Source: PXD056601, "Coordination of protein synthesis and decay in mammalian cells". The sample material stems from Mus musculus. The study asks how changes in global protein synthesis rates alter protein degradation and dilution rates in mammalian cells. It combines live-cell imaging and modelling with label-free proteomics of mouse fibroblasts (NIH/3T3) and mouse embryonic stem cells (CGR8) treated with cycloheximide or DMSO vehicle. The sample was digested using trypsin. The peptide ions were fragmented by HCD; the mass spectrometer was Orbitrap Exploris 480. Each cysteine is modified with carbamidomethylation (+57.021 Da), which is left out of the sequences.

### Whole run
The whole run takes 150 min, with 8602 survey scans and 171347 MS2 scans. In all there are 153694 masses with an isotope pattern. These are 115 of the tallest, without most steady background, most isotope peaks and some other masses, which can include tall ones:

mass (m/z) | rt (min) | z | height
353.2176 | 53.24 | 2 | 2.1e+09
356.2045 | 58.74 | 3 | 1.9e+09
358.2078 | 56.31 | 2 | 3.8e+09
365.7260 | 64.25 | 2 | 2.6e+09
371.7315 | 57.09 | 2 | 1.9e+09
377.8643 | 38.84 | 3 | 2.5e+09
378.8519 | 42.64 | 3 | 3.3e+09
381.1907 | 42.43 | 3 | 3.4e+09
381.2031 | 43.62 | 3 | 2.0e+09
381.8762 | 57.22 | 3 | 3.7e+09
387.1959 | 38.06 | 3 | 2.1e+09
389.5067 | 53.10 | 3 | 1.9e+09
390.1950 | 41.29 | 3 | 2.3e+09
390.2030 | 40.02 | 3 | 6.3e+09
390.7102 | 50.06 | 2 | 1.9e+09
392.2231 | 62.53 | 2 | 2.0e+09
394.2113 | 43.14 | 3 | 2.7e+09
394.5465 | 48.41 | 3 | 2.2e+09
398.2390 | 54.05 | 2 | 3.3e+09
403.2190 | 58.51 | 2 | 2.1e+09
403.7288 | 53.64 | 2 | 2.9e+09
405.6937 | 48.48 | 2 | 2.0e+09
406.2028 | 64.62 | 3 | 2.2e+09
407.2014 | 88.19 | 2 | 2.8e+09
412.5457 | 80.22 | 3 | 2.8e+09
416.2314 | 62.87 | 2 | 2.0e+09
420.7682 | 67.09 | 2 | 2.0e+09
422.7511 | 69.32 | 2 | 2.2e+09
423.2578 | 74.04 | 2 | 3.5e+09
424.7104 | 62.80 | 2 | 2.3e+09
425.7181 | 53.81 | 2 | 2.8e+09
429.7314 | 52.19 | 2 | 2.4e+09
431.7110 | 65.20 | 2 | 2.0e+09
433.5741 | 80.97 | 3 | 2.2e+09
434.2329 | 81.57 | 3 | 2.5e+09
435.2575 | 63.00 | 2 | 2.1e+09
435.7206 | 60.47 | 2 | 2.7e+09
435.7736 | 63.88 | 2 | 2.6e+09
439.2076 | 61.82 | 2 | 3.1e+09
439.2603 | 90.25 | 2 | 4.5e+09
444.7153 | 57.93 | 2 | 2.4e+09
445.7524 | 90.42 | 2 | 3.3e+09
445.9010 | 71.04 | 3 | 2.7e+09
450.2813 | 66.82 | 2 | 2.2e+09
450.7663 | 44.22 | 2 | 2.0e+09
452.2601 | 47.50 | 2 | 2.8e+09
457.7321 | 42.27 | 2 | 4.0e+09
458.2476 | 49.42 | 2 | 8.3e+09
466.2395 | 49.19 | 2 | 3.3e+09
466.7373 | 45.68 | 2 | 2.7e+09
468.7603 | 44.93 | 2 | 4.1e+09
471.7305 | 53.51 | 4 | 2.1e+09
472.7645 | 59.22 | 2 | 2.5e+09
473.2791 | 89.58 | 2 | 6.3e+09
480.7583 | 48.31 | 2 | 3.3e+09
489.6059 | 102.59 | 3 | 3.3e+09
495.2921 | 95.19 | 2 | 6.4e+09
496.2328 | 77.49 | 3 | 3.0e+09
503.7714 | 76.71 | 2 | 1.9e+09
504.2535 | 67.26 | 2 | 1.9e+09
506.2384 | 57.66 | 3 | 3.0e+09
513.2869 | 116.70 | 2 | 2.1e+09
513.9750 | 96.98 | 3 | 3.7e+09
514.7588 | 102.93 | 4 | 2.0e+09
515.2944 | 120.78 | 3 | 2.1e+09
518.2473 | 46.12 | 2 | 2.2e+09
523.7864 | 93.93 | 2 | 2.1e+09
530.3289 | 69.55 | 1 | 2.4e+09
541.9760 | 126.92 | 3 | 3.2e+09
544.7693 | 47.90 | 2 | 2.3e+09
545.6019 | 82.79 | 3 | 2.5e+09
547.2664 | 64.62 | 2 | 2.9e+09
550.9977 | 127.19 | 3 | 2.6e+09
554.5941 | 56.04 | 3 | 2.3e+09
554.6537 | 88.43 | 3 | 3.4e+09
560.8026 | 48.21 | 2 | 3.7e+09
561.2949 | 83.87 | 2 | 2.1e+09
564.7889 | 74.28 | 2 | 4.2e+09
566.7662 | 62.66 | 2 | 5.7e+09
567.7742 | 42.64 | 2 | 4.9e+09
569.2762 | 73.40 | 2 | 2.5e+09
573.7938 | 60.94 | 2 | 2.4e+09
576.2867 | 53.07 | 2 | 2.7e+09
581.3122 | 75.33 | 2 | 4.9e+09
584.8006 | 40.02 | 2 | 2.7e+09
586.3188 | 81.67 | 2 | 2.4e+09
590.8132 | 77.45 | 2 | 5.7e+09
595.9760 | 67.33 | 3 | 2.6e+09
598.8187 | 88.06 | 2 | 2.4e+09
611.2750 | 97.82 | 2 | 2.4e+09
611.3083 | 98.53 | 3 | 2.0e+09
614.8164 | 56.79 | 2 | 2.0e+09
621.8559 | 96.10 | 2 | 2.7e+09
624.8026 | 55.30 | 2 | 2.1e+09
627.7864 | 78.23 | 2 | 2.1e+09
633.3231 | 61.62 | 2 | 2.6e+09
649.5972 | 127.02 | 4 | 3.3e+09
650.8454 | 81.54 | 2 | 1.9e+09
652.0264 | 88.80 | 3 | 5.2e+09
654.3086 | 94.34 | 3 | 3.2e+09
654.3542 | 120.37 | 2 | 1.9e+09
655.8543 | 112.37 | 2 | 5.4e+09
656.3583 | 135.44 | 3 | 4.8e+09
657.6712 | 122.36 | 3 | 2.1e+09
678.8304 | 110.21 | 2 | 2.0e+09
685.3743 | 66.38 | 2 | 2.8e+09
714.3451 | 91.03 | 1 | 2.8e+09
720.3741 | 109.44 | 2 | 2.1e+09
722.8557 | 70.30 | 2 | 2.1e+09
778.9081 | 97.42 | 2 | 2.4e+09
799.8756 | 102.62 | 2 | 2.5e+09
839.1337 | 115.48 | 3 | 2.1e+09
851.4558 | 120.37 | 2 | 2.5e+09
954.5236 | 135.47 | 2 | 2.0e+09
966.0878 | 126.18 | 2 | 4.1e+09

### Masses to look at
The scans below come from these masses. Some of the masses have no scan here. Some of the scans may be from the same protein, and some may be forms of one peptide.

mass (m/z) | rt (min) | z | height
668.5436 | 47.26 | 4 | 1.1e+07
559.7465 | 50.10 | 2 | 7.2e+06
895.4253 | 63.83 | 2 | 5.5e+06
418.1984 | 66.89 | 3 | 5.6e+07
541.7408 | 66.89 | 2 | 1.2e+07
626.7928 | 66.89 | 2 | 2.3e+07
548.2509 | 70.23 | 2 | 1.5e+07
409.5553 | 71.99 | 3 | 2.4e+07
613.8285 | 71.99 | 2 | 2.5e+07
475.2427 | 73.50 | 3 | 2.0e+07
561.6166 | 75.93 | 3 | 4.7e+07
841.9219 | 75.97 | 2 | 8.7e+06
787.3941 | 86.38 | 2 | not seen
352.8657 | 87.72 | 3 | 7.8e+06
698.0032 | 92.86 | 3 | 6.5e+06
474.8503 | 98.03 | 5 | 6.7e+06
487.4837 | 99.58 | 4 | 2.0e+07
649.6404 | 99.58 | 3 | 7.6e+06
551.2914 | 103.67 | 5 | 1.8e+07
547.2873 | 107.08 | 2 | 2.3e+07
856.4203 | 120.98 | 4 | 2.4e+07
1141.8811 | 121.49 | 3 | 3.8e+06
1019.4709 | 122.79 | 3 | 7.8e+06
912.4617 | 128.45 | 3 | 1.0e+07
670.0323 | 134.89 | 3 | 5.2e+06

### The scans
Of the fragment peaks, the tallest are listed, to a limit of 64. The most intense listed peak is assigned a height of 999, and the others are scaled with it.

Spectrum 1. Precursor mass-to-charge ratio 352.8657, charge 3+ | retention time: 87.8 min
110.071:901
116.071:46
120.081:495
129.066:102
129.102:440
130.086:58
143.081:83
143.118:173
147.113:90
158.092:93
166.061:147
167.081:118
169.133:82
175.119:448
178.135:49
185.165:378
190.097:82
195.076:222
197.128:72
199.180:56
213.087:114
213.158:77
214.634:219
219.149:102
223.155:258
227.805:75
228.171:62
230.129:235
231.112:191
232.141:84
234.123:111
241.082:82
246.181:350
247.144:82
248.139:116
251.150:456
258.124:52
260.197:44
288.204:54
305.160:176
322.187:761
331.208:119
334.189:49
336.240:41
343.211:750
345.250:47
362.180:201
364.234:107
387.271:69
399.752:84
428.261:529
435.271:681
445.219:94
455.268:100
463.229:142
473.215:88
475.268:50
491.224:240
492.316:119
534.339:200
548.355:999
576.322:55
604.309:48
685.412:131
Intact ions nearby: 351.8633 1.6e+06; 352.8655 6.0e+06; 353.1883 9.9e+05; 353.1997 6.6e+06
Candidate sequences:
* EELHLIFR (near certain, 99%)
From: Cyclin-dependent kinase 18 (Cdk18, Q04899)
Peaks accounted for: 548.355 is y4; 110.071 is Imm-H; 322.187 is y2; 343.211 is y5²⁺; 435.271 is y3; 120.081 is Imm-F; 251.150 is int LH; 175.119 is y1; 223.155 is int LH-CO; 491.224 is b4-H2O; 305.160 is y2-NH3; 685.412 is y5; 364.234 is int LHL; 455.268 is y7-H2O²⁺; 158.092 is y1-NH3; 399.752 is y6²⁺; 241.082 is b2-H2O; 604.309 is b5-H2O

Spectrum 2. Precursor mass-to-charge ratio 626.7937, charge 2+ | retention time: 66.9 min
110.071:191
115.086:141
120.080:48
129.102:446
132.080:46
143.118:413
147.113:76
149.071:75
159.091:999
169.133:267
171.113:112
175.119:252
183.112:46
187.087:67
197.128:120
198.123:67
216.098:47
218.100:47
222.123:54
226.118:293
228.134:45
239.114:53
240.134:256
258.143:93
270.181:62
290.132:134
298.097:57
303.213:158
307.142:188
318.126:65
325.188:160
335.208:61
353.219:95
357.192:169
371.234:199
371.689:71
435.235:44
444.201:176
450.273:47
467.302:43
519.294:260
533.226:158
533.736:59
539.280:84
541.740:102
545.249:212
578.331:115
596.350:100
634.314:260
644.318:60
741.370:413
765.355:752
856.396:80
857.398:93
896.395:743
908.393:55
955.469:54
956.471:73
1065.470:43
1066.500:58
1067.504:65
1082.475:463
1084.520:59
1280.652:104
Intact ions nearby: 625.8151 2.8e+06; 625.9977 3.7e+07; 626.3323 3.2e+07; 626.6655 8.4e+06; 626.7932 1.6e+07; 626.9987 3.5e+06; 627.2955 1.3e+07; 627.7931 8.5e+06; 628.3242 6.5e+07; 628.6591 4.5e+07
Candidate sequences:
* AVWMMDSEKR (near certain, 99%)
From: E3 ubiquitin-protein ligase NEDD4 (Nedd4, P46935)
Peaks accounted for: 159.091 is Imm-W; 765.355 is y6; 896.395 is y7; 1082.475 is y8; 143.118 is a2; 634.314 is y5; 240.134 is int EK-H2O; 175.119 is y1; 357.192 is b3; 303.213 is y2; 533.226 is y8-NH3²⁺; 290.132 is int WM-CO; 171.113 is b2; 541.740 is y8²⁺; 258.143 is int EK; 318.126 is int WM

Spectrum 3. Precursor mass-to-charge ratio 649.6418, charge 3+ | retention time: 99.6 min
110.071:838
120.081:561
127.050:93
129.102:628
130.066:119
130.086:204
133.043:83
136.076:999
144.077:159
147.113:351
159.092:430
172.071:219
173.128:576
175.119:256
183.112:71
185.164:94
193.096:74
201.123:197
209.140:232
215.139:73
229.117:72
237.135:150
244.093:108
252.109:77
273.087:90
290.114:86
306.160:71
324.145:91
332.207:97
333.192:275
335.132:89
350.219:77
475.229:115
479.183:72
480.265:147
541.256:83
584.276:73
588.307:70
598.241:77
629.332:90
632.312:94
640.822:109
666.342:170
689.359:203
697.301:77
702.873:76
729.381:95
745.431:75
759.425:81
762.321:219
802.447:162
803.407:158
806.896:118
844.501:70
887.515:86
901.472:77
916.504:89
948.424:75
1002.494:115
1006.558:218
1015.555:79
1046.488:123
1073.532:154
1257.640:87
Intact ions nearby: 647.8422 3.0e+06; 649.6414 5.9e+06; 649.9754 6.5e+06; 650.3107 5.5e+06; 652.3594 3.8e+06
Candidate sequences:
* NGYSMNHQVIHWFWK (near certain, 98%)
From: E3 ubiquitin-protein ligase NEDD4 (Nedd4, P46935)
Peaks accounted for: 136.076 is Imm-Y; 110.071 is Imm-H; 129.102 is y1-H2O; 120.081 is Imm-F; 159.092 is Imm-W; 147.113 is y1; 333.192 is y2; 172.071 is b2; 130.086 is y1-NH3; 689.359 is y10-NH3²⁺; 666.342 is y4; 144.077 is a2; 803.407 is y5; 480.265 is y3; 806.896 is y12²⁺; 324.145 is int HW; 335.132 is b3; 1015.555 is y7; 252.109 is int NH; 350.219 is int VIH

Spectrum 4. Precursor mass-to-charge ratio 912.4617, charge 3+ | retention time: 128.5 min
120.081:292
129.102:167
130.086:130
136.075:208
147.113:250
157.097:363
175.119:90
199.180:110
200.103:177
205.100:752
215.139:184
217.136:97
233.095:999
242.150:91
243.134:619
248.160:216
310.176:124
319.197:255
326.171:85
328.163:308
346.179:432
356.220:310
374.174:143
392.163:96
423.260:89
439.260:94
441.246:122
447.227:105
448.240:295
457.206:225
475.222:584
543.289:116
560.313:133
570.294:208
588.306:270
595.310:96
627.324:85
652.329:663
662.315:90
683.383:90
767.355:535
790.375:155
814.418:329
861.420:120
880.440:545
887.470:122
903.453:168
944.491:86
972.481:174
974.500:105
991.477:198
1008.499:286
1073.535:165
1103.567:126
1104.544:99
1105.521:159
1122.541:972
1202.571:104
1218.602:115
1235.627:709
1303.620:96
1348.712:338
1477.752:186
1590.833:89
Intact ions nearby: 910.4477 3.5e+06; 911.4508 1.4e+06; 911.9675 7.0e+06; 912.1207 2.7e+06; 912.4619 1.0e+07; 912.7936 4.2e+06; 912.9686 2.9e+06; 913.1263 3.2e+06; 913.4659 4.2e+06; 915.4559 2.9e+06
Candidate sequences: none found
Seems to contain ions of: TMLELLNQLDGFEATK/2 at m/z 911.96, with 147.113 is y1; 233.095 is b2; 248.160 is y2; 319.197 is y3; 346.179 is b3; 448.240 is y4; 475.222 is b4; 588.306 is b5; 595.310 is y5; 652.329 is y6; 767.355 is y7; 880.440 is y8; 1008.499 is y9; 1122.541 is y10; 1235.627 is y11; 1348.712 is y12; 1477.752 is y13; 1590.833 is y14

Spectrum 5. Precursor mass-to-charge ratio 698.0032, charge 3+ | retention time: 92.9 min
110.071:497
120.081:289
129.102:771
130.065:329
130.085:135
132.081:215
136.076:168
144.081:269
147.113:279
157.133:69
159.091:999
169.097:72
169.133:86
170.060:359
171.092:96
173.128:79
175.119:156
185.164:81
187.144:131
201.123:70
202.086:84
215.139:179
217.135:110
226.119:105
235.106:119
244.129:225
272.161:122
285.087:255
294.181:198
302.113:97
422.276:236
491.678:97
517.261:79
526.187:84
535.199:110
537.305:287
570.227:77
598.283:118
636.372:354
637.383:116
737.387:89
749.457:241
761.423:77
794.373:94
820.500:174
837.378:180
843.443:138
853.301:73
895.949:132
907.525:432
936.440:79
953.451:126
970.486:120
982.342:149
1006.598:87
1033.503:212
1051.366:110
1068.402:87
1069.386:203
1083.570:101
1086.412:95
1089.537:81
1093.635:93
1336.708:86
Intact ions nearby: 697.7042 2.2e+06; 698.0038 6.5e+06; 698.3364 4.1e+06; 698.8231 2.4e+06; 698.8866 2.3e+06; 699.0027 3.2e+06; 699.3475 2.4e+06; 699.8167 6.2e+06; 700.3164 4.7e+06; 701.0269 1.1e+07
Candidate sequences:
* WDSETHNESVSALVDKFK (near certain, 99%)
From: Condensin complex subunit 2 (Ncaph, Q8C156)
Peaks accounted for: 159.091 is Imm-W; 129.102 is y1-H2O; 110.071 is Imm-H; 907.525 is y8; 636.372 is y5; 120.081 is Imm-F; 537.305 is y4; 147.113 is y1; 749.457 is y6; 422.276 is y3; 244.129 is int DK; 1069.386 is b9-NH3; 294.181 is y2; 820.500 is y7; 130.085 is y1-NH3; 895.949 is y16²⁺; 272.161 is int SAL; 535.199 is b9-NH3²⁺; 302.113 is b2; 491.678 is b8-NH3²⁺; 1086.412 is b9; 1093.635 is y10; 737.387 is y13²⁺; 1068.402 is b9-H2O; 1006.598 is y9; 1336.708 is y12

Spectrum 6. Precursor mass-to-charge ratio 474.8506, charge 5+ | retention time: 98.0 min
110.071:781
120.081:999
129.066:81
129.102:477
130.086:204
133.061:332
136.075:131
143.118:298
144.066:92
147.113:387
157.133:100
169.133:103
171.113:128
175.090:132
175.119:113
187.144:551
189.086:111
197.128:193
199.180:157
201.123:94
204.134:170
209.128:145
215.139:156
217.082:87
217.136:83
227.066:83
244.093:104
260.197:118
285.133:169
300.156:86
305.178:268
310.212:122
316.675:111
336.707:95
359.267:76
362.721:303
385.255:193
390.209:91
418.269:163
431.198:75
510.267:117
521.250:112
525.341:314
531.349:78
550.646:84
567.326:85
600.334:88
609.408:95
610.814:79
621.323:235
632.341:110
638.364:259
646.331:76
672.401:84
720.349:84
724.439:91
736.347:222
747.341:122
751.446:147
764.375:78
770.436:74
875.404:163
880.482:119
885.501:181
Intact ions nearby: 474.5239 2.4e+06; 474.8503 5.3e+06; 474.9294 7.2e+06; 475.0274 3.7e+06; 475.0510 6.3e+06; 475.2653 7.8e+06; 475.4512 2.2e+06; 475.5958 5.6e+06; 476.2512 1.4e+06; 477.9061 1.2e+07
Candidate sequences: no reliable match

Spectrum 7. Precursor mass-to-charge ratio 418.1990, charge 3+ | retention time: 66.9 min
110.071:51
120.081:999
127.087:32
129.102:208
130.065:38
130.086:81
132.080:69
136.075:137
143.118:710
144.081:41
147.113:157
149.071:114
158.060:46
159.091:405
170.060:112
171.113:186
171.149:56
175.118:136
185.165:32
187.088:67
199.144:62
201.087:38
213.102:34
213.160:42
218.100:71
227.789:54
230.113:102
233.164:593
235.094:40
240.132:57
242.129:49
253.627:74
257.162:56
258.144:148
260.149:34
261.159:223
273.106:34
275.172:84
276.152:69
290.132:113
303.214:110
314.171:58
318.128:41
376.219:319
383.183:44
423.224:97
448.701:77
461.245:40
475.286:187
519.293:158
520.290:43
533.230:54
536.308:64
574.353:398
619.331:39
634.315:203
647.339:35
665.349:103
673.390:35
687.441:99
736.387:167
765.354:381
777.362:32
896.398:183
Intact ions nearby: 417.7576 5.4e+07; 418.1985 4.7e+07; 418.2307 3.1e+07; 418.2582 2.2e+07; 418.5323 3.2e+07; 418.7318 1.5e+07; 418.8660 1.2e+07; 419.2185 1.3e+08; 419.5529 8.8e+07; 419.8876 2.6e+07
The same neutral mass as scan 2, in a different charge state and at about the same time. Shared peaks include scan 2's b2, y1, y2, y5, y6 and y7.
Candidate sequences:
* AVWMMDSEKR (near certain, 99%)
From: E3 ubiquitin-protein ligase NEDD4 (Nedd4, P46935)
Peaks accounted for: 143.118 is a2; 159.091 is Imm-W; 765.354 is y6; 634.315 is y5; 171.113 is b2; 896.398 is y7; 519.293 is y4; 175.118 is y1; 303.214 is y2; 448.701 is y7²⁺; 533.230 is y8-NH3²⁺; 383.183 is y6²⁺; 260.149 is y4²⁺

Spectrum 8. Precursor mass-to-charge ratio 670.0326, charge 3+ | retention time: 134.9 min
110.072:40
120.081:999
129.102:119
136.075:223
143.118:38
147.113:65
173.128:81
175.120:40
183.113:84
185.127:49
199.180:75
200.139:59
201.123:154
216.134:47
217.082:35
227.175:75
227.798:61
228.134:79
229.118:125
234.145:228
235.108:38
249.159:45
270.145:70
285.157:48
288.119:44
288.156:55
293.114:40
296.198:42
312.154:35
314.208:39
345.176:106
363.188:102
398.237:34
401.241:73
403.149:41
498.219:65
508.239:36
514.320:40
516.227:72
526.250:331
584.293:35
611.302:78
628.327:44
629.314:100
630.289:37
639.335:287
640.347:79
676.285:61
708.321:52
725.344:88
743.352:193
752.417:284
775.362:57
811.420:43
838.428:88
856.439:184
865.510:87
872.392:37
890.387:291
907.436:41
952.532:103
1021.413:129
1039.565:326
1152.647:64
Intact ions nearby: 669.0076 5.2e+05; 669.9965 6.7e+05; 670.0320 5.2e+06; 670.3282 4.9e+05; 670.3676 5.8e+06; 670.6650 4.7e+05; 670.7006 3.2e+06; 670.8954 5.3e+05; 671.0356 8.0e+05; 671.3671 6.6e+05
Candidate sequences:
* LDTEGINLLSSLLLYESK (near certain, 99%)
From: Cyclin-dependent kinase 18 (Cdk18, Q04899)
Peaks accounted for: 526.250 is y4; 1039.565 is y9; 639.335 is y5; 752.417 is y6; 234.145 is y2; 136.075 is Imm-Y; 743.352 is b7; 856.439 is b8; 201.123 is a2; 229.118 is b2; 129.102 is y1-H2O; 345.176 is y3-H2O; 952.532 is y8; 363.188 is y3; 629.314 is b6; 725.344 is b7-H2O; 838.428 is b8-H2O; 865.510 is y7; 228.134 is int IN; 611.302 is b6-H2O; 227.175 is int LL; 199.180 is int LL-CO; 401.241 is int LLSS; 516.227 is b5; 270.145 is int LSS-H2O; 498.219 is b5-H2O; 147.113 is y1; 1152.647 is y10; 200.139 is int IN-CO; 288.156 is int LSS; 285.157 is int GIN; 216.134 is y2-H2O; 288.119 is int TEG; 296.198 is int LLS-H2O; 403.149 is int DTEG; 293.114 is int YE; 314.208 is int LLS; 508.239 is y4-H2O; 217.082 is int DT; 312.154 is b3-H2O; 398.237 is int GINL

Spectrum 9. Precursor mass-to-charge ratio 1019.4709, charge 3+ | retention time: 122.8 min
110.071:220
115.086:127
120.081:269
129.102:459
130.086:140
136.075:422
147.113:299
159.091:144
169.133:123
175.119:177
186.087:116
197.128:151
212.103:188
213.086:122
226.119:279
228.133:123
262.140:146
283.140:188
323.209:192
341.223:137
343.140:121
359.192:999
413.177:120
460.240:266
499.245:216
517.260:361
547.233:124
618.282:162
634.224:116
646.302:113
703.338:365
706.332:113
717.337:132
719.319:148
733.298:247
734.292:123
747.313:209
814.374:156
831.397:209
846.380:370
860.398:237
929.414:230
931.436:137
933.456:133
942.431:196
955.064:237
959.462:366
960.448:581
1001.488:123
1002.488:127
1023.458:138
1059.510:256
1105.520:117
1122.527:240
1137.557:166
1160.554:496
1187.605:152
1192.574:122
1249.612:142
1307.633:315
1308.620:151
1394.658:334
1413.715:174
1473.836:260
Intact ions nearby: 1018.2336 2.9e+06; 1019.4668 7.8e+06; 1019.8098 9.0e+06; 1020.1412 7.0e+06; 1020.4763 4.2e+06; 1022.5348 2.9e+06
Candidate sequences:
* VPMNGFAELYGSNGPQSFTVEQWGTPDK (near certain, 99%)
From: E3 ubiquitin-protein ligase NEDD4 (Nedd4, P46935)
Peaks accounted for: 359.192 is y3; 960.448 is y8; 1160.554 is y10; 129.102 is y1-H2O; 136.075 is Imm-Y; 846.380 is b8; 959.462 is b9; 703.338 is y6; 517.260 is y5; 1394.658 is y12; 1307.633 is y11; 147.113 is y1; 226.119 is int PQ; 120.081 is Imm-F; 460.240 is y4; 1059.510 is y9; 1122.527 is b10; 499.245 is y5-H2O; 831.397 is y7; 942.431 is b9-NH3; 283.140 is int GPQ; 814.374 is y7-NH3; 197.128 is b2; 262.140 is y2; 159.091 is Imm-W; 130.086 is y1-NH3; 717.337 is b7; 547.233 is int PMNGF; 169.133 is a2; 213.086 is int PD; 343.140 is int PMN; 646.302 is b6

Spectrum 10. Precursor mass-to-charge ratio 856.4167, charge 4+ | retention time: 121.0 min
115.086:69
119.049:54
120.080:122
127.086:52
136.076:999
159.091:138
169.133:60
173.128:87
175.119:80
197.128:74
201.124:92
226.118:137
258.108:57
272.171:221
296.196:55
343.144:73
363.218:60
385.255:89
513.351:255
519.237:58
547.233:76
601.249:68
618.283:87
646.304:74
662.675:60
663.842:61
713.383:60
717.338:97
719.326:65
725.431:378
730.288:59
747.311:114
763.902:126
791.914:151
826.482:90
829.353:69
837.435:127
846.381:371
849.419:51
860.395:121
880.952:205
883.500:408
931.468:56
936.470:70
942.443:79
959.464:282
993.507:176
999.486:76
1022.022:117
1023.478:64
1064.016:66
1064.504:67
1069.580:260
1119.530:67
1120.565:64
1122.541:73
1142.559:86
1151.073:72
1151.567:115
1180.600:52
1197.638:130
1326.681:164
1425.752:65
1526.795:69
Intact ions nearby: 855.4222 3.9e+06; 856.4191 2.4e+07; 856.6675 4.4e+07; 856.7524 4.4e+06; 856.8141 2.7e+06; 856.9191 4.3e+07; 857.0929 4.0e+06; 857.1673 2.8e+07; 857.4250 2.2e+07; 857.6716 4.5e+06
Relative to scan 9, the neutral mass is about 366.25 Da heavier. Recurring here: that scan's b2, b6, b7, b8 and b9. Shifted by that mass: scan 9's y1 to 513.351 (y4 here), y3 to 725.431 (y6 here), y4 to 826.482 (y7 here), y5 to 883.500 (y8 here), y6 to 1069.580 (y9 here).
Candidate sequences:
* VPMNGFAELYGSNGPQSFTVEQWGTPDKLPR (near certain, 99%)
From: E3 ubiquitin-protein ligase NEDD4 (Nedd4, P46935)
Peaks accounted for: 136.076 is Imm-Y; 883.500 is y8; 725.431 is y6; 846.381 is b8; 959.464 is b9; 1069.580 is y9; 513.351 is y4; 272.171 is y2; 880.952 is y15²⁺; 993.507 is y17²⁺; 1326.681 is y11; 159.091 is Imm-W; 226.118 is int PQ; 1197.638 is y10; 837.435 is y14²⁺; 763.902 is y13²⁺; 120.080 is Imm-F; 1022.022 is y18²⁺; 1151.567 is y21²⁺ M+1; 717.338 is b7; 201.124 is int TV; 826.482 is y7; 385.255 is y3; 173.128 is int TV-CO; 1142.559 is y21-NH3²⁺; 175.119 is y1; 942.443 is b9-NH3; 547.233 is int PMNGF; 197.128 is b2; 646.304 is b6; 343.144 is int PMN; 1151.073 is y21²⁺; 936.470 is y16-NH3²⁺; 829.353 is b8-NH3; 1526.795 is y13; 1425.752 is y12; 663.842 is y11²⁺; 662.675 is y17³⁺; 713.383 is y12²⁺; 363.218 is y6²⁺; 169.133 is a2; 258.108 is int EQ; 931.468 is a9

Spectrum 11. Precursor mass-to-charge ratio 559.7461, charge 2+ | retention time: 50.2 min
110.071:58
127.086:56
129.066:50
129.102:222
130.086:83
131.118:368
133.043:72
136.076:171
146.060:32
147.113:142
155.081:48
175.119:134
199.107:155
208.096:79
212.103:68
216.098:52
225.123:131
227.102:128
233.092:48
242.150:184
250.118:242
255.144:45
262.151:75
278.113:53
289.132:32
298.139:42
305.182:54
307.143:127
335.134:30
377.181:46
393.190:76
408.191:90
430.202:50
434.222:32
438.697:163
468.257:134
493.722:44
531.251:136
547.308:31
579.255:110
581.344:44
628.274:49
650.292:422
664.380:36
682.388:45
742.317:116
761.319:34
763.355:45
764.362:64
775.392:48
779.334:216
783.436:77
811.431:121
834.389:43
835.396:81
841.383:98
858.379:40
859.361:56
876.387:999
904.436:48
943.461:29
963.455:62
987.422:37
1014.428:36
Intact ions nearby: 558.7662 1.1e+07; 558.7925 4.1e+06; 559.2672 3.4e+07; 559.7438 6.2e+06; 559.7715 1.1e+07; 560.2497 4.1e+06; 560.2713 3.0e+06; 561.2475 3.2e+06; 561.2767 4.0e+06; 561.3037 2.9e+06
Candidate sequences:
* NYVNGYCTK (very likely, 85%)
* NYVNGYTCK (long shot, 5%)
From: Sphingosine-1-phosphate lyase 1 (Sgpl1, Q8R0X7)
Fragments explained for the leading candidate: 250.118 is a2; 129.102 is y1-H2O; 136.076 is Imm-Y; 147.113 is y1; 742.317 is y6; 841.383 is y7; 408.191 is y3; 130.086 is y1-NH3; 133.043 is Imm-C(cam); 278.113 is b2; 628.274 is y5; 377.181 is b3; 493.722 is y8-H2O²⁺; 987.422 is y8-NH3

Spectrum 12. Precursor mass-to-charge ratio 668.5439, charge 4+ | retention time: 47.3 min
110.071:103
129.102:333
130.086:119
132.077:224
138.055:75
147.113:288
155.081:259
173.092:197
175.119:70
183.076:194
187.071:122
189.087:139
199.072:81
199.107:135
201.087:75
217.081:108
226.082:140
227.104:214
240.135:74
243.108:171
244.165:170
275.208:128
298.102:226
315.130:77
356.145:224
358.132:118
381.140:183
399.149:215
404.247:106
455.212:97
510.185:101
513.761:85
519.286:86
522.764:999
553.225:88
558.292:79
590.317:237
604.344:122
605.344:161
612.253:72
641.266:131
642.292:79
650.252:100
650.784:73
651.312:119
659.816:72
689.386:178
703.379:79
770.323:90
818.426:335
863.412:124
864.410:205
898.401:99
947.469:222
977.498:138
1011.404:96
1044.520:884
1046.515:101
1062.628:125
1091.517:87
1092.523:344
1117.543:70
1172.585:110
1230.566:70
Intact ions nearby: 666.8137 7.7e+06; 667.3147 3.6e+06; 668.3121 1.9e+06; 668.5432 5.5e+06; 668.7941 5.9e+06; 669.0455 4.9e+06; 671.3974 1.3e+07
Candidate sequences:
* EADTEANHTESGQEGAPEEVADEKK (near certain, 99%)
From: Condensin complex subunit 2 (Ncaph, Q8C156)
Peaks accounted for: 522.764 is y9²⁺; 1044.520 is y9; 818.426 is y7; 129.102 is y1-H2O; 147.113 is y1; 590.317 is y5; 298.102 is b3-H2O; 356.145 is int PEE; 947.469 is y8; 399.149 is b4-H2O; 227.104 is int PE; 173.092 is a2; 183.076 is b2-H2O; 689.386 is y6; 189.087 is int DT-CO; 199.107 is int PE-CO; 275.208 is y2; 187.071 is int AD; 651.312 is y12²⁺; 130.086 is y1-NH3; 1172.585 is y11; 217.081 is int DT; 404.247 is y3; 110.071 is Imm-H; 455.212 is int PEEV; 519.286 is y4; 513.761 is y9-H2O²⁺; 199.072 is int DT-H2O; 558.292 is y10²⁺; 315.130 is int EAN; 201.087 is b2

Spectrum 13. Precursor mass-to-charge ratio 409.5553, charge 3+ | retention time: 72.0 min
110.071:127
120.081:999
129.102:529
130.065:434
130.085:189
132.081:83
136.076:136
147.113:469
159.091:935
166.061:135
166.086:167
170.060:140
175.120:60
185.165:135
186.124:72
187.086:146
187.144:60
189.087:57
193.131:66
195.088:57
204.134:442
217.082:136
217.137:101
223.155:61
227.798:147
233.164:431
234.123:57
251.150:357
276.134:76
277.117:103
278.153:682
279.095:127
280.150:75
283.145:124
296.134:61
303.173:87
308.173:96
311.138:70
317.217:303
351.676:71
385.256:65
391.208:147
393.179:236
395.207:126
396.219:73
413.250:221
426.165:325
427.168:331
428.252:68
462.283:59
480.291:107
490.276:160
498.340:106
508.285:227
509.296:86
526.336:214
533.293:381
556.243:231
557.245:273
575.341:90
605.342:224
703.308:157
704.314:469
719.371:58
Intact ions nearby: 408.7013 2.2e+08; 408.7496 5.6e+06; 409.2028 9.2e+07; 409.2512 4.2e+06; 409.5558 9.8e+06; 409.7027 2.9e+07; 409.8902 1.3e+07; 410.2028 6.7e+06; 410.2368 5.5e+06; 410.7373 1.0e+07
Candidate sequences:
* IHGTVWSEIGK (near certain, 99%)
From: Cytochrome P450 20A1 (Cyp20a1, Q8BKE6)
Peaks accounted for: 159.091 is Imm-W; 129.102 is y1-H2O; 147.113 is y1; 204.134 is y2; 533.293 is y5; 251.150 is b2; 317.217 is y3; 508.285 is b5; 130.085 is y1-NH3; 490.276 is b5-H2O; 110.071 is Imm-H; 480.291 is a5; 308.173 is b3; 186.124 is y2-H2O; 351.676 is y6-NH3²⁺; 428.252 is y4-H2O; 296.134 is int HGT; 223.155 is a2; 719.371 is y6

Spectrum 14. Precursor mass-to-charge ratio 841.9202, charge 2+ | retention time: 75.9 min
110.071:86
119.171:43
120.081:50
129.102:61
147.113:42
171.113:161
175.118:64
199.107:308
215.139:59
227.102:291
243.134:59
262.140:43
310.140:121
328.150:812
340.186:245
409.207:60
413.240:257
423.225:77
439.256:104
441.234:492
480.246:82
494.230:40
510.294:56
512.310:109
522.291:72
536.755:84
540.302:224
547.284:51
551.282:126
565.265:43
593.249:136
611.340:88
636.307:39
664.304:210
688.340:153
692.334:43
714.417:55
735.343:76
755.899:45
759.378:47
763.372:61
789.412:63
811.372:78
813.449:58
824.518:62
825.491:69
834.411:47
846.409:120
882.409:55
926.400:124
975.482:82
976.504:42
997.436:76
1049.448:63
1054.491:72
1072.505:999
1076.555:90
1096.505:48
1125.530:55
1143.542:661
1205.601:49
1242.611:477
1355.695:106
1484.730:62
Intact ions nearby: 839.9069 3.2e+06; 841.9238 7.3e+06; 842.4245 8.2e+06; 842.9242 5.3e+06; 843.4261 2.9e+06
Candidate sequences:
* TPEIVAPESAHAAFDK (near certain, 99%)
From: Sphingosine-1-phosphate lyase 1 (Sgpl1, Q8R0X7)
Peaks accounted for: 1072.505 is y10; 328.150 is b3; 1143.542 is y11; 441.234 is b4; 1242.611 is y12; 199.107 is b2; 227.102 is int PE; 413.240 is a4; 340.186 is int PEI; 540.302 is b5; 171.113 is a2; 688.340 is y6; 551.282 is y5; 310.140 is b3-H2O; 846.409 is y8; 512.310 is a5; 1355.695 is y13; 439.256 is int PEIV; 611.340 is b6; 110.071 is Imm-H; 536.755 is y10²⁺; 480.246 is y4; 423.225 is b4-H2O; 1054.491 is y10-H2O; 522.291 is b5-H2O; 1484.730 is y14; 129.102 is y1-H2O; 409.207 is y3; 243.134 is int EI; 215.139 is int EI-CO; 510.294 is int PEIVA; 1125.530 is y11-H2O; 120.081 is Imm-F; 759.378 is y7; 262.140 is y2; 147.113 is y1
Further peaks fit a co-eluting peptide: FSNQETSVEIGESVR/2 at m/z 841.40, with 175.118 is y1; 547.284 is y5; 789.412 is y7; 1076.555 is y10; 1205.601 is y11

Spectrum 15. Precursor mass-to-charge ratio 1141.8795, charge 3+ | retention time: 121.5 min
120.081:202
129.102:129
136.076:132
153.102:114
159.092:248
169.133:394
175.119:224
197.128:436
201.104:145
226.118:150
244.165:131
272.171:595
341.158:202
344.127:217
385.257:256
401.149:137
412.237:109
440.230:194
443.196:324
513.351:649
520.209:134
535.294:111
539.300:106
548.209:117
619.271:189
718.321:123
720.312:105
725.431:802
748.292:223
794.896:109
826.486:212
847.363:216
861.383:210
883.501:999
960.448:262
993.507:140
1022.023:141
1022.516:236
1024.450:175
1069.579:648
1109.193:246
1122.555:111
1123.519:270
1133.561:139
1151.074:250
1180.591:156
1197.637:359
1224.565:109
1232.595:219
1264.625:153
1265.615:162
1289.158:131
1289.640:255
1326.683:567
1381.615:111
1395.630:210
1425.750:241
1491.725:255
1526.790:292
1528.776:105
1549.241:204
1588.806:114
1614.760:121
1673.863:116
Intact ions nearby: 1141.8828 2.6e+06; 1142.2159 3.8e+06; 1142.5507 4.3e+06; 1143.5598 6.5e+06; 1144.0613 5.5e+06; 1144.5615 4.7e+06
Against scan 10, the neutral mass is about 0.98 Da heavier. Recurring here: that scan's y9, y10, y11, y12, y13, y17²⁺, y18²⁺ and y21²⁺. Shifted by that mass: that scan's b7 to 718.321, b8 to 847.363, b9 to 960.448.
Candidate sequences:
* VPMN[+0.9840]GFAELYGSNGPQSFTVEQWGTPDKLPR (very likely, 95%)
From: E3 ubiquitin-protein ligase NEDD4 (Nedd4, P46935)
Peaks accounted for: 883.501 is y8; 725.431 is y6; 513.351 is y4; 1069.579 is y9; 272.171 is y2; 1326.683 is y11; 197.128 is b2; 169.133 is a2; 1197.637 is y10; 443.196 is b4; 1526.790 is y13; 1123.519 is b10; 960.448 is b9; 385.257 is y3; 1151.074 is y21²⁺; 159.092 is Imm-W; 1425.750 is y12; 1022.516 is y18²⁺ M+1; 175.119 is y1; 1232.595 is y22²⁺; 344.127 is int PMN[+0.9840]; 847.363 is b8; 826.486 is y7; 120.081 is Imm-F; 226.118 is int PQ; 1022.023 is y18²⁺; 993.507 is y17²⁺; 401.149 is int PMN[+0.9840]G; 136.076 is Imm-Y; 718.321 is b7; 1673.863 is y14; 535.294 is y9²⁺; 1381.615 is b13; 1122.555 is y20²⁺

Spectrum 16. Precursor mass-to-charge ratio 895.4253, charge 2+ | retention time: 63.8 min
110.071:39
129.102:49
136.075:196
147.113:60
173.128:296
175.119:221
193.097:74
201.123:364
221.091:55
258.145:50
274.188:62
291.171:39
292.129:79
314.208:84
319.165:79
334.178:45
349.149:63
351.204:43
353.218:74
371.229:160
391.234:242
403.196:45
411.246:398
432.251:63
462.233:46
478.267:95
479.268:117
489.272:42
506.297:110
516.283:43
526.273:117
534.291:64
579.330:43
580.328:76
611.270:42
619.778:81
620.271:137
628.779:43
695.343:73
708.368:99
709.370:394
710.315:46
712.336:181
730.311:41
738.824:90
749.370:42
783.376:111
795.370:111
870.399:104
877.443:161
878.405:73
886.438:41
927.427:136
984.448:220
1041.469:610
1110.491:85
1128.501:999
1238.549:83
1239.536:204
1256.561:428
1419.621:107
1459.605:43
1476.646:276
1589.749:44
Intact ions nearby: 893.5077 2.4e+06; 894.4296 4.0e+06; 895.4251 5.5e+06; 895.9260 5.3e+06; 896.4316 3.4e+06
Candidate sequences:
* SLLGYQSGGGSAGEDHVR (near certain, 99%)
From: Cytochrome P450 20A1 (Cyp20a1, Q8BKE6)
Peaks accounted for: 1128.501 is y12; 1041.469 is y11; 1256.561 is y13; 411.246 is y3; 201.123 is b2; 173.128 is a2; 1476.646 is y15; 175.119 is y1; 984.448 is y10; 1239.536 is y13-NH3; 136.075 is Imm-Y; 712.336 is y6; 371.229 is b4; 620.271 is y13-NH3²⁺; 927.427 is y9; 526.273 is y4; 795.370 is y16²⁺; 783.376 is y7; 506.297 is a5; 1419.621 is y14; 870.399 is y8; 738.824 is y15²⁺; 1110.491 is y12-H2O; 314.208 is b3; 1238.549 is y13-H2O; 619.778 is y13-H2O²⁺; 292.129 is int YQ; 193.097 is int GY-CO; 353.218 is b4-H2O; 534.291 is b5; 349.149 is int GYQ; 274.188 is y2; 221.091 is int GY; 462.233 is int LGYQ; 710.315 is y14²⁺; 334.178 is int LGY; 1459.605 is y15-NH3; 628.779 is y13²⁺; 516.283 is b5-H2O; 730.311 is y15-NH3²⁺; 110.071 is Imm-H

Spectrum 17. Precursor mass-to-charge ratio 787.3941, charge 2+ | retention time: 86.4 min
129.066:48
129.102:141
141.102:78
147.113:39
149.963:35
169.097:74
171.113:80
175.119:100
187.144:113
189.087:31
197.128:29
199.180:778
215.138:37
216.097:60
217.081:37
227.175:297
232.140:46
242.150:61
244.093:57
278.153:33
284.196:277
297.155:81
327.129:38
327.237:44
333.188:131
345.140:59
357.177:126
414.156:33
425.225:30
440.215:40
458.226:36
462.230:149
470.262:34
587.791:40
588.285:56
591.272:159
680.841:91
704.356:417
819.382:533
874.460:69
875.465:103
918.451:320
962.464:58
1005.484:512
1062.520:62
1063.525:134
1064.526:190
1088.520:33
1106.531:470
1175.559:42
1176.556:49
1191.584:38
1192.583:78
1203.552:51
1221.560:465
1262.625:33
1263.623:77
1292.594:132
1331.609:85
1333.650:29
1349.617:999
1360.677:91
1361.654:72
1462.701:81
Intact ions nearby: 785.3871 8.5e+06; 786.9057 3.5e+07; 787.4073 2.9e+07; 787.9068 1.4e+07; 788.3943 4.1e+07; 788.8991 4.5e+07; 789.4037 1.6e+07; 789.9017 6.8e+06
Candidate sequences:
* TLPAQ[+0.9840]GMGTAEVLER (toss-up, 60%)
From: Sphingosine-1-phosphate lyase 1 (Sgpl1, Q8R0X7), if the peptide is right
Peaks accounted for: 284.196 is a3; 187.144 is a2; 175.119 is y1; 874.460 is y8; 1062.520 is y10; 215.138 is b2; 197.128 is b2-H2O

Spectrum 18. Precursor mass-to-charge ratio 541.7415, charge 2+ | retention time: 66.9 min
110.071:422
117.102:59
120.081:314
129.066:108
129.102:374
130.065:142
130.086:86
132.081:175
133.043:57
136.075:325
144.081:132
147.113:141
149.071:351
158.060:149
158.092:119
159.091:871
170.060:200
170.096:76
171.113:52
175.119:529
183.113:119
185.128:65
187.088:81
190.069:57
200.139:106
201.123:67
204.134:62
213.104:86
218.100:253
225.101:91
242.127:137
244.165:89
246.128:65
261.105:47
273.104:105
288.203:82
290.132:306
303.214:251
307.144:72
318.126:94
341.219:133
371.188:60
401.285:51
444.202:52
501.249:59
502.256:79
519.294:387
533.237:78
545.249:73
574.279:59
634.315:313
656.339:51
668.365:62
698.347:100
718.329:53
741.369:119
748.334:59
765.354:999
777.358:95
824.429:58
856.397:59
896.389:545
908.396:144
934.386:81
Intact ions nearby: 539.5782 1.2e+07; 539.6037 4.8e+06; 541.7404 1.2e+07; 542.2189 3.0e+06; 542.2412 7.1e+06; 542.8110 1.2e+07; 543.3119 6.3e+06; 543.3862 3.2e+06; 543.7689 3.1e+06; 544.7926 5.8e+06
Relative to scan 2, this peptide measures about 170.10 Da lighter. The two peak together, so the shorter may have broken off the longer in the ion source. Recurring here: that scan's y1, y2, y5, y6 and y7.
Candidate sequences:
* WMMDSEKR (near certain, 99%)
From: E3 ubiquitin-protein ligase NEDD4 (Nedd4, P46935)
Peaks accounted for: 765.354 is y6; 159.091 is Imm-W; 896.389 is y7; 175.119 is y1; 634.315 is y5; 290.132 is a2; 303.214 is y2; 158.092 is y1-NH3; 318.126 is b2; 748.334 is y6-NH3

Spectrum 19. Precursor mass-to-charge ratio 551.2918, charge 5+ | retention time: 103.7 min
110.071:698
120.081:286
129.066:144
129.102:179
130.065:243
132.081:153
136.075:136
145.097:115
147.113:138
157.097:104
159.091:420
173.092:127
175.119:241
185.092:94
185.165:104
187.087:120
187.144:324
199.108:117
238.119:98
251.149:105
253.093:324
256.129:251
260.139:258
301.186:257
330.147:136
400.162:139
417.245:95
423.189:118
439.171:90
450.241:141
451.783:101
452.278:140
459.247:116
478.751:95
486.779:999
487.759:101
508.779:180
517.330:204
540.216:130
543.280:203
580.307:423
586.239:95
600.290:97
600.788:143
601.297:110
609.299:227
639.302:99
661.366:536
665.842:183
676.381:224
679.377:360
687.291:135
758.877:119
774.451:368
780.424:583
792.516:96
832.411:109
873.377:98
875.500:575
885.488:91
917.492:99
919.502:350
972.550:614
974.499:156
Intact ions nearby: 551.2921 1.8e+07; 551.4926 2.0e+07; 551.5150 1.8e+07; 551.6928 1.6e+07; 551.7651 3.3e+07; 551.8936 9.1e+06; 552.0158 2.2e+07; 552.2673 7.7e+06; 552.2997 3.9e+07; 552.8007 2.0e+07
Candidate sequences:
* ATTLPTDFHYETDNLIQLHLKPGK (toss-up, 60%)
From: Condensin complex subunit 2 (Ncaph, Q8C156), if the peptide is right
Peaks accounted for: 110.071 is Imm-H; 120.081 is Imm-F; 301.186 is y3; 256.129 is b3-H2O; 517.330 is y9²⁺; 129.102 is y1-H2O; 452.278 is y8-NH3²⁺; 147.113 is y1; 136.075 is Imm-Y; 173.092 is b2; 145.097 is a2; 792.516 is y7
Further peaks fit a co-eluting peptide: TWDHFWLNEGHTVYLER/4 at m/z 551.51, with 175.119 is y1; 417.245 is y3; 540.216 is b4; 580.307 is y4; 679.377 is y5; 687.291 is b5; 780.424 is y6; 974.499 is y8

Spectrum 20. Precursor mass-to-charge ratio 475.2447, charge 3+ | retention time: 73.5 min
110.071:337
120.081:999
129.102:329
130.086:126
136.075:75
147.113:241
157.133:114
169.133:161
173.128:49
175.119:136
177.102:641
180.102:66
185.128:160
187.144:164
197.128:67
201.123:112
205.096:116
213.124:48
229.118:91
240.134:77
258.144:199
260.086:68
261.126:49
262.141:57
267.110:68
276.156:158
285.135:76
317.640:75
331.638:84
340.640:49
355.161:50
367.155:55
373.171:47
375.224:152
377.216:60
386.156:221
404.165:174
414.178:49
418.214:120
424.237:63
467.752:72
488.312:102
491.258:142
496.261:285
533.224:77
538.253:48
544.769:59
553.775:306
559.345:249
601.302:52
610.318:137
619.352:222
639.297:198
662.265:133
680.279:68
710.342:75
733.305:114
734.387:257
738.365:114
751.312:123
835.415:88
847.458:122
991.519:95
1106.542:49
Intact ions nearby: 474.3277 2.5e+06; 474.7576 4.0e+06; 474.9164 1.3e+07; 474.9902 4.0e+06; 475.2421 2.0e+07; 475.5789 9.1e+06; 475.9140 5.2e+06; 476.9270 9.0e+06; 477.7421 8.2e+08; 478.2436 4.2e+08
Candidate sequences:
* GFLDGSLDKNTTR (near certain, 99%)
From: Cytochrome P450 20A1 (Cyp20a1, Q8BKE6)
Peaks accounted for: 120.081 is Imm-F; 177.102 is a2; 553.775 is y10²⁺; 496.261 is y9²⁺; 734.387 is y6; 619.352 is y5; 258.144 is int GSL; 491.258 is y4; 610.318 is y11²⁺; 175.119 is y1; 847.458 is y7; 205.096 is b2; 201.123 is int SL; 991.519 is y9; 229.118 is int LD; 240.134 is int GSL-H2O; 467.752 is y8²⁺; 260.086 is int DGS; 180.102 is y3-H2O²⁺; 424.237 is y7²⁺; 377.216 is y3; 544.769 is y10-H2O²⁺; 173.128 is int SL-CO; 1106.542 is y10; 373.171 is int LDGS
Further peaks fit a co-eluting peptide: EHHFEAIALVEK/3 at m/z 474.92, with 147.113 is y1; 267.110 is b2; 276.156 is y2; 375.224 is y3; 404.165 is b3; 559.345 is y5; 680.279 is b5; 751.312 is b6

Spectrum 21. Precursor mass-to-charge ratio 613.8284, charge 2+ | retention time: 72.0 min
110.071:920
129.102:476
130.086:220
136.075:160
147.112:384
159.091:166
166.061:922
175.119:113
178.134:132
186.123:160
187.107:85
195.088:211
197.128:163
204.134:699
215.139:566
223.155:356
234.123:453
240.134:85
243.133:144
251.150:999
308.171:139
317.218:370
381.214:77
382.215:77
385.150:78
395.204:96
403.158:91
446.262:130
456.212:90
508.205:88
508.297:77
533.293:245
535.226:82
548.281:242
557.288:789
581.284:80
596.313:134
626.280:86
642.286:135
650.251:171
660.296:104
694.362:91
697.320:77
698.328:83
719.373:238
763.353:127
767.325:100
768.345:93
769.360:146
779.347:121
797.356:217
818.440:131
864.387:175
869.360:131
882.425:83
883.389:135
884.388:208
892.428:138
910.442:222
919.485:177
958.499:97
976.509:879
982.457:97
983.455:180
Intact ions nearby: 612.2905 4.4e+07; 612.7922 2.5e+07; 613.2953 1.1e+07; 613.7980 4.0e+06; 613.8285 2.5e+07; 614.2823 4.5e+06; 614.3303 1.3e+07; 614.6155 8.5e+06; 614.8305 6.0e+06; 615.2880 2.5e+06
Same neutral mass as scan 13, at another charge and at about the same time. Shared peaks include scan 13's b2, b3, y1, y2, y3, y5 and y6.
Candidate sequences:
* IHGTVWSEIGK (near certain, 99%)
From: Cytochrome P450 20A1 (Cyp20a1, Q8BKE6)
Peaks accounted for: 251.150 is b2; 110.071 is Imm-H; 976.509 is y9; 557.288 is y10²⁺; 204.134 is y2; 215.139 is int EI-CO; 129.102 is y1-H2O; 147.112 is y1; 317.218 is y3; 223.155 is a2; 533.293 is y5; 548.281 is y10-H2O²⁺; 719.373 is y6; 910.442 is b8; 130.086 is y1-NH3; 195.088 is int HG; 919.485 is y8; 159.091 is Imm-W; 186.123 is y2-H2O; 243.133 is int EI; 308.171 is b3; 892.428 is b8-H2O; 818.440 is y7; 446.262 is y4; 958.499 is y9-H2O; 395.204 is int HGTV; 403.158 is int WSE; 694.362 is b6; 187.107 is y2-NH3; 385.150 is int WSE-H2O

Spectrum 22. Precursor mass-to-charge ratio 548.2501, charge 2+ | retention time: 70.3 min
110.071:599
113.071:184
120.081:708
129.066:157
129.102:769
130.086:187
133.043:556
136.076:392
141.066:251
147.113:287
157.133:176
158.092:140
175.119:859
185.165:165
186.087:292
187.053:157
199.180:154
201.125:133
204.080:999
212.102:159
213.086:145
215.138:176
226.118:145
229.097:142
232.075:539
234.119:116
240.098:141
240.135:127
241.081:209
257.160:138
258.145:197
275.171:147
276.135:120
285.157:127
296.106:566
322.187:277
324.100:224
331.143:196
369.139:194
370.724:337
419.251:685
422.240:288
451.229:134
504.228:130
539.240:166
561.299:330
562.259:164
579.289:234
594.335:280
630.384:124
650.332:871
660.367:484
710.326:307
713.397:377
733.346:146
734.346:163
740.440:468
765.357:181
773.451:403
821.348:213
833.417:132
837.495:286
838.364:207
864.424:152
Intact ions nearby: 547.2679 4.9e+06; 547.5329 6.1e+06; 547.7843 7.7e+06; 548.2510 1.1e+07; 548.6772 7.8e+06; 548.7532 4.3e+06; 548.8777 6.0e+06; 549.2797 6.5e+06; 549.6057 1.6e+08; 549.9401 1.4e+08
Candidate sequences:
* CAVDPMFQK (near certain, 99%)
From: Condensin complex subunit 2 (Ncaph, Q8C156)
Peaks accounted for: 204.080 is a2; 650.332 is y5; 129.102 is y1-H2O; 120.081 is Imm-F; 133.043 is a1; 232.075 is b2; 422.240 is y3; 147.113 is y1; 258.145 is y2-NH3; 331.143 is b3; 130.086 is y1-NH3; 765.357 is y6; 539.240 is prec-H2O²⁺; 864.424 is y7; 275.171 is y2; 257.160 is y2-H2O; 504.228 is int PMFQ

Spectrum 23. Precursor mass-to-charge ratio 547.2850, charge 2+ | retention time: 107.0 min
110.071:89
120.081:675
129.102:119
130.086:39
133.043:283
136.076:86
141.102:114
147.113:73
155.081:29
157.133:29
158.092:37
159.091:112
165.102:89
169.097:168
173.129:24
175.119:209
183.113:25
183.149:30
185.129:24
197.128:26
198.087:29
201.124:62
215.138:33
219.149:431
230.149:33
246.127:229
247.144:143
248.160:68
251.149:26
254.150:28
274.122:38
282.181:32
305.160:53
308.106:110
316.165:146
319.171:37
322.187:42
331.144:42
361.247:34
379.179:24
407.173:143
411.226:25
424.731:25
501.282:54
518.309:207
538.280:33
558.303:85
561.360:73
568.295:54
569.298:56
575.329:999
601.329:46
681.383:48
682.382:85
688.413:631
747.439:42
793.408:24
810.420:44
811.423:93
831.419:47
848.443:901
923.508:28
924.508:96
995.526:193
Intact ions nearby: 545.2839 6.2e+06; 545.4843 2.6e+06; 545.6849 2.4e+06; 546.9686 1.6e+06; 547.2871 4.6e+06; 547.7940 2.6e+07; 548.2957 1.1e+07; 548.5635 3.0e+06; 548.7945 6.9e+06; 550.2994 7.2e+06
Candidate sequences:
* QSMWSLLTK (very likely, 90%)
From: Condensin complex subunit 2 (Ncaph, Q8C156)
Peaks accounted for: 129.102 is y1-H2O; 159.091 is Imm-W; 147.113 is y1; 561.360 is y5; 248.160 is y2; 747.439 is y6; 130.086 is y1-NH3; 361.247 is y3; 230.149 is y2-H2O; 538.280 is prec-H2O²⁺; 198.087 is b2-H2O
Further peaks fit a co-eluting peptide: VFCIGPVFR/2 at m/z 547.79, with 175.119 is y1; 247.144 is b2; 322.187 is y2; 407.173 is b3; 518.309 is y4; 575.329 is y5; 688.413 is y6; 848.443 is y7

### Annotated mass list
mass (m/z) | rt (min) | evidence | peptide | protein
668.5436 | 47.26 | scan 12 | EADTEANHTESGQEGAPEEVADEKK | Ncaph
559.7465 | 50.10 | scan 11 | NYVNGYCTK | Sgpl1
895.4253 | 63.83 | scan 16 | SLLGYQSGGGSAGEDHVR | Cyp20a1
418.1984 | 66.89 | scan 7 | AVWMMDSEKR | Nedd4
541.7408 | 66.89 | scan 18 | WMMDSEKR | Nedd4
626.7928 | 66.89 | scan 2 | AVWMMDSEKR | Nedd4
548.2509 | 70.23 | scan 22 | CAVDPMFQK | Ncaph
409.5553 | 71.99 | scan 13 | IHGTVWSEIGK | Cyp20a1
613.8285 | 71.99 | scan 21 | IHGTVWSEIGK | Cyp20a1
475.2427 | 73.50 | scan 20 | GFLDGSLDKNTTR | Cyp20a1
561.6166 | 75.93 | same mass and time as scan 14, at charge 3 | TPEIVAPESAHAAFDK | Sgpl1
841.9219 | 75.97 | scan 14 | TPEIVAPESAHAAFDK | Sgpl1
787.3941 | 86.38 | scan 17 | TLPAQ[+0.9840]GMGTAEVLER (uncertain) | Sgpl1, if the peptide is right
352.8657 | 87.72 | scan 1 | EELHLIFR | Cdk18
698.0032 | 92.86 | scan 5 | WDSETHNESVSALVDKFK | Ncaph
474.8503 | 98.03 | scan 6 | unassigned | -
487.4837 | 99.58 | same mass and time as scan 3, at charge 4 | NGYSMNHQVIHWFWK | Nedd4
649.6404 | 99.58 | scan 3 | NGYSMNHQVIHWFWK | Nedd4
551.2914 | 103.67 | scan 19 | ATTLPTDFHYETDNLIQLHLKPGK (uncertain) | Ncaph, if the peptide is right
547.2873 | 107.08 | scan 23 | QSMWSLLTK | Ncaph
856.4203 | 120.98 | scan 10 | VPMNGFAELYGSNGPQSFTVEQWGTPDKLPR | Nedd4
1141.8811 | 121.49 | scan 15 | VPMN[+0.9840]GFAELYGSNGPQSFTVEQWGTPDKLPR | Nedd4
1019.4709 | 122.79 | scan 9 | VPMNGFAELYGSNGPQSFTVEQWGTPDK | Nedd4
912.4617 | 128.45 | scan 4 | unassigned | -
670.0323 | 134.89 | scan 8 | LDTEGINLLSSLLLYESK | Cdk18

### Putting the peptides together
- Scans 1 and 8: 2 peptides of Cyclin-dependent kinase 18 (Cdk18, Q04899). These scans cover residues 325-332 and 371-388 of its 451 residues.
- Scans 2, 3, 7, 9, 10, 15 and 18: 5 peptides of E3 ubiquitin-protein ligase NEDD4 (Nedd4, P46935). These scans cover residues 783-807 and 820-850 of its 887 residues.
- Scans 5, 12, 22 and 23: 4 peptides of Condensin complex subunit 2 (Ncaph, Q8C156). These scans cover residues 233-241, 321-338, 639-647 and 652-676 of its 731 residues. Scan 19 may belong here too.
- Scans 11 and 14: 2 peptides of Sphingosine-1-phosphate lyase 1 (Sgpl1, Q8R0X7). These scans cover residues 28-36 and 232-247 of its 568 residues. Scan 17 may belong here too.
- Scans 13, 16, 20 and 21: 3 peptides of Cytochrome P450 20A1 (Cyp20a1, Q8BKE6). These scans cover residues 106-123 and 197-220 of its 462 residues.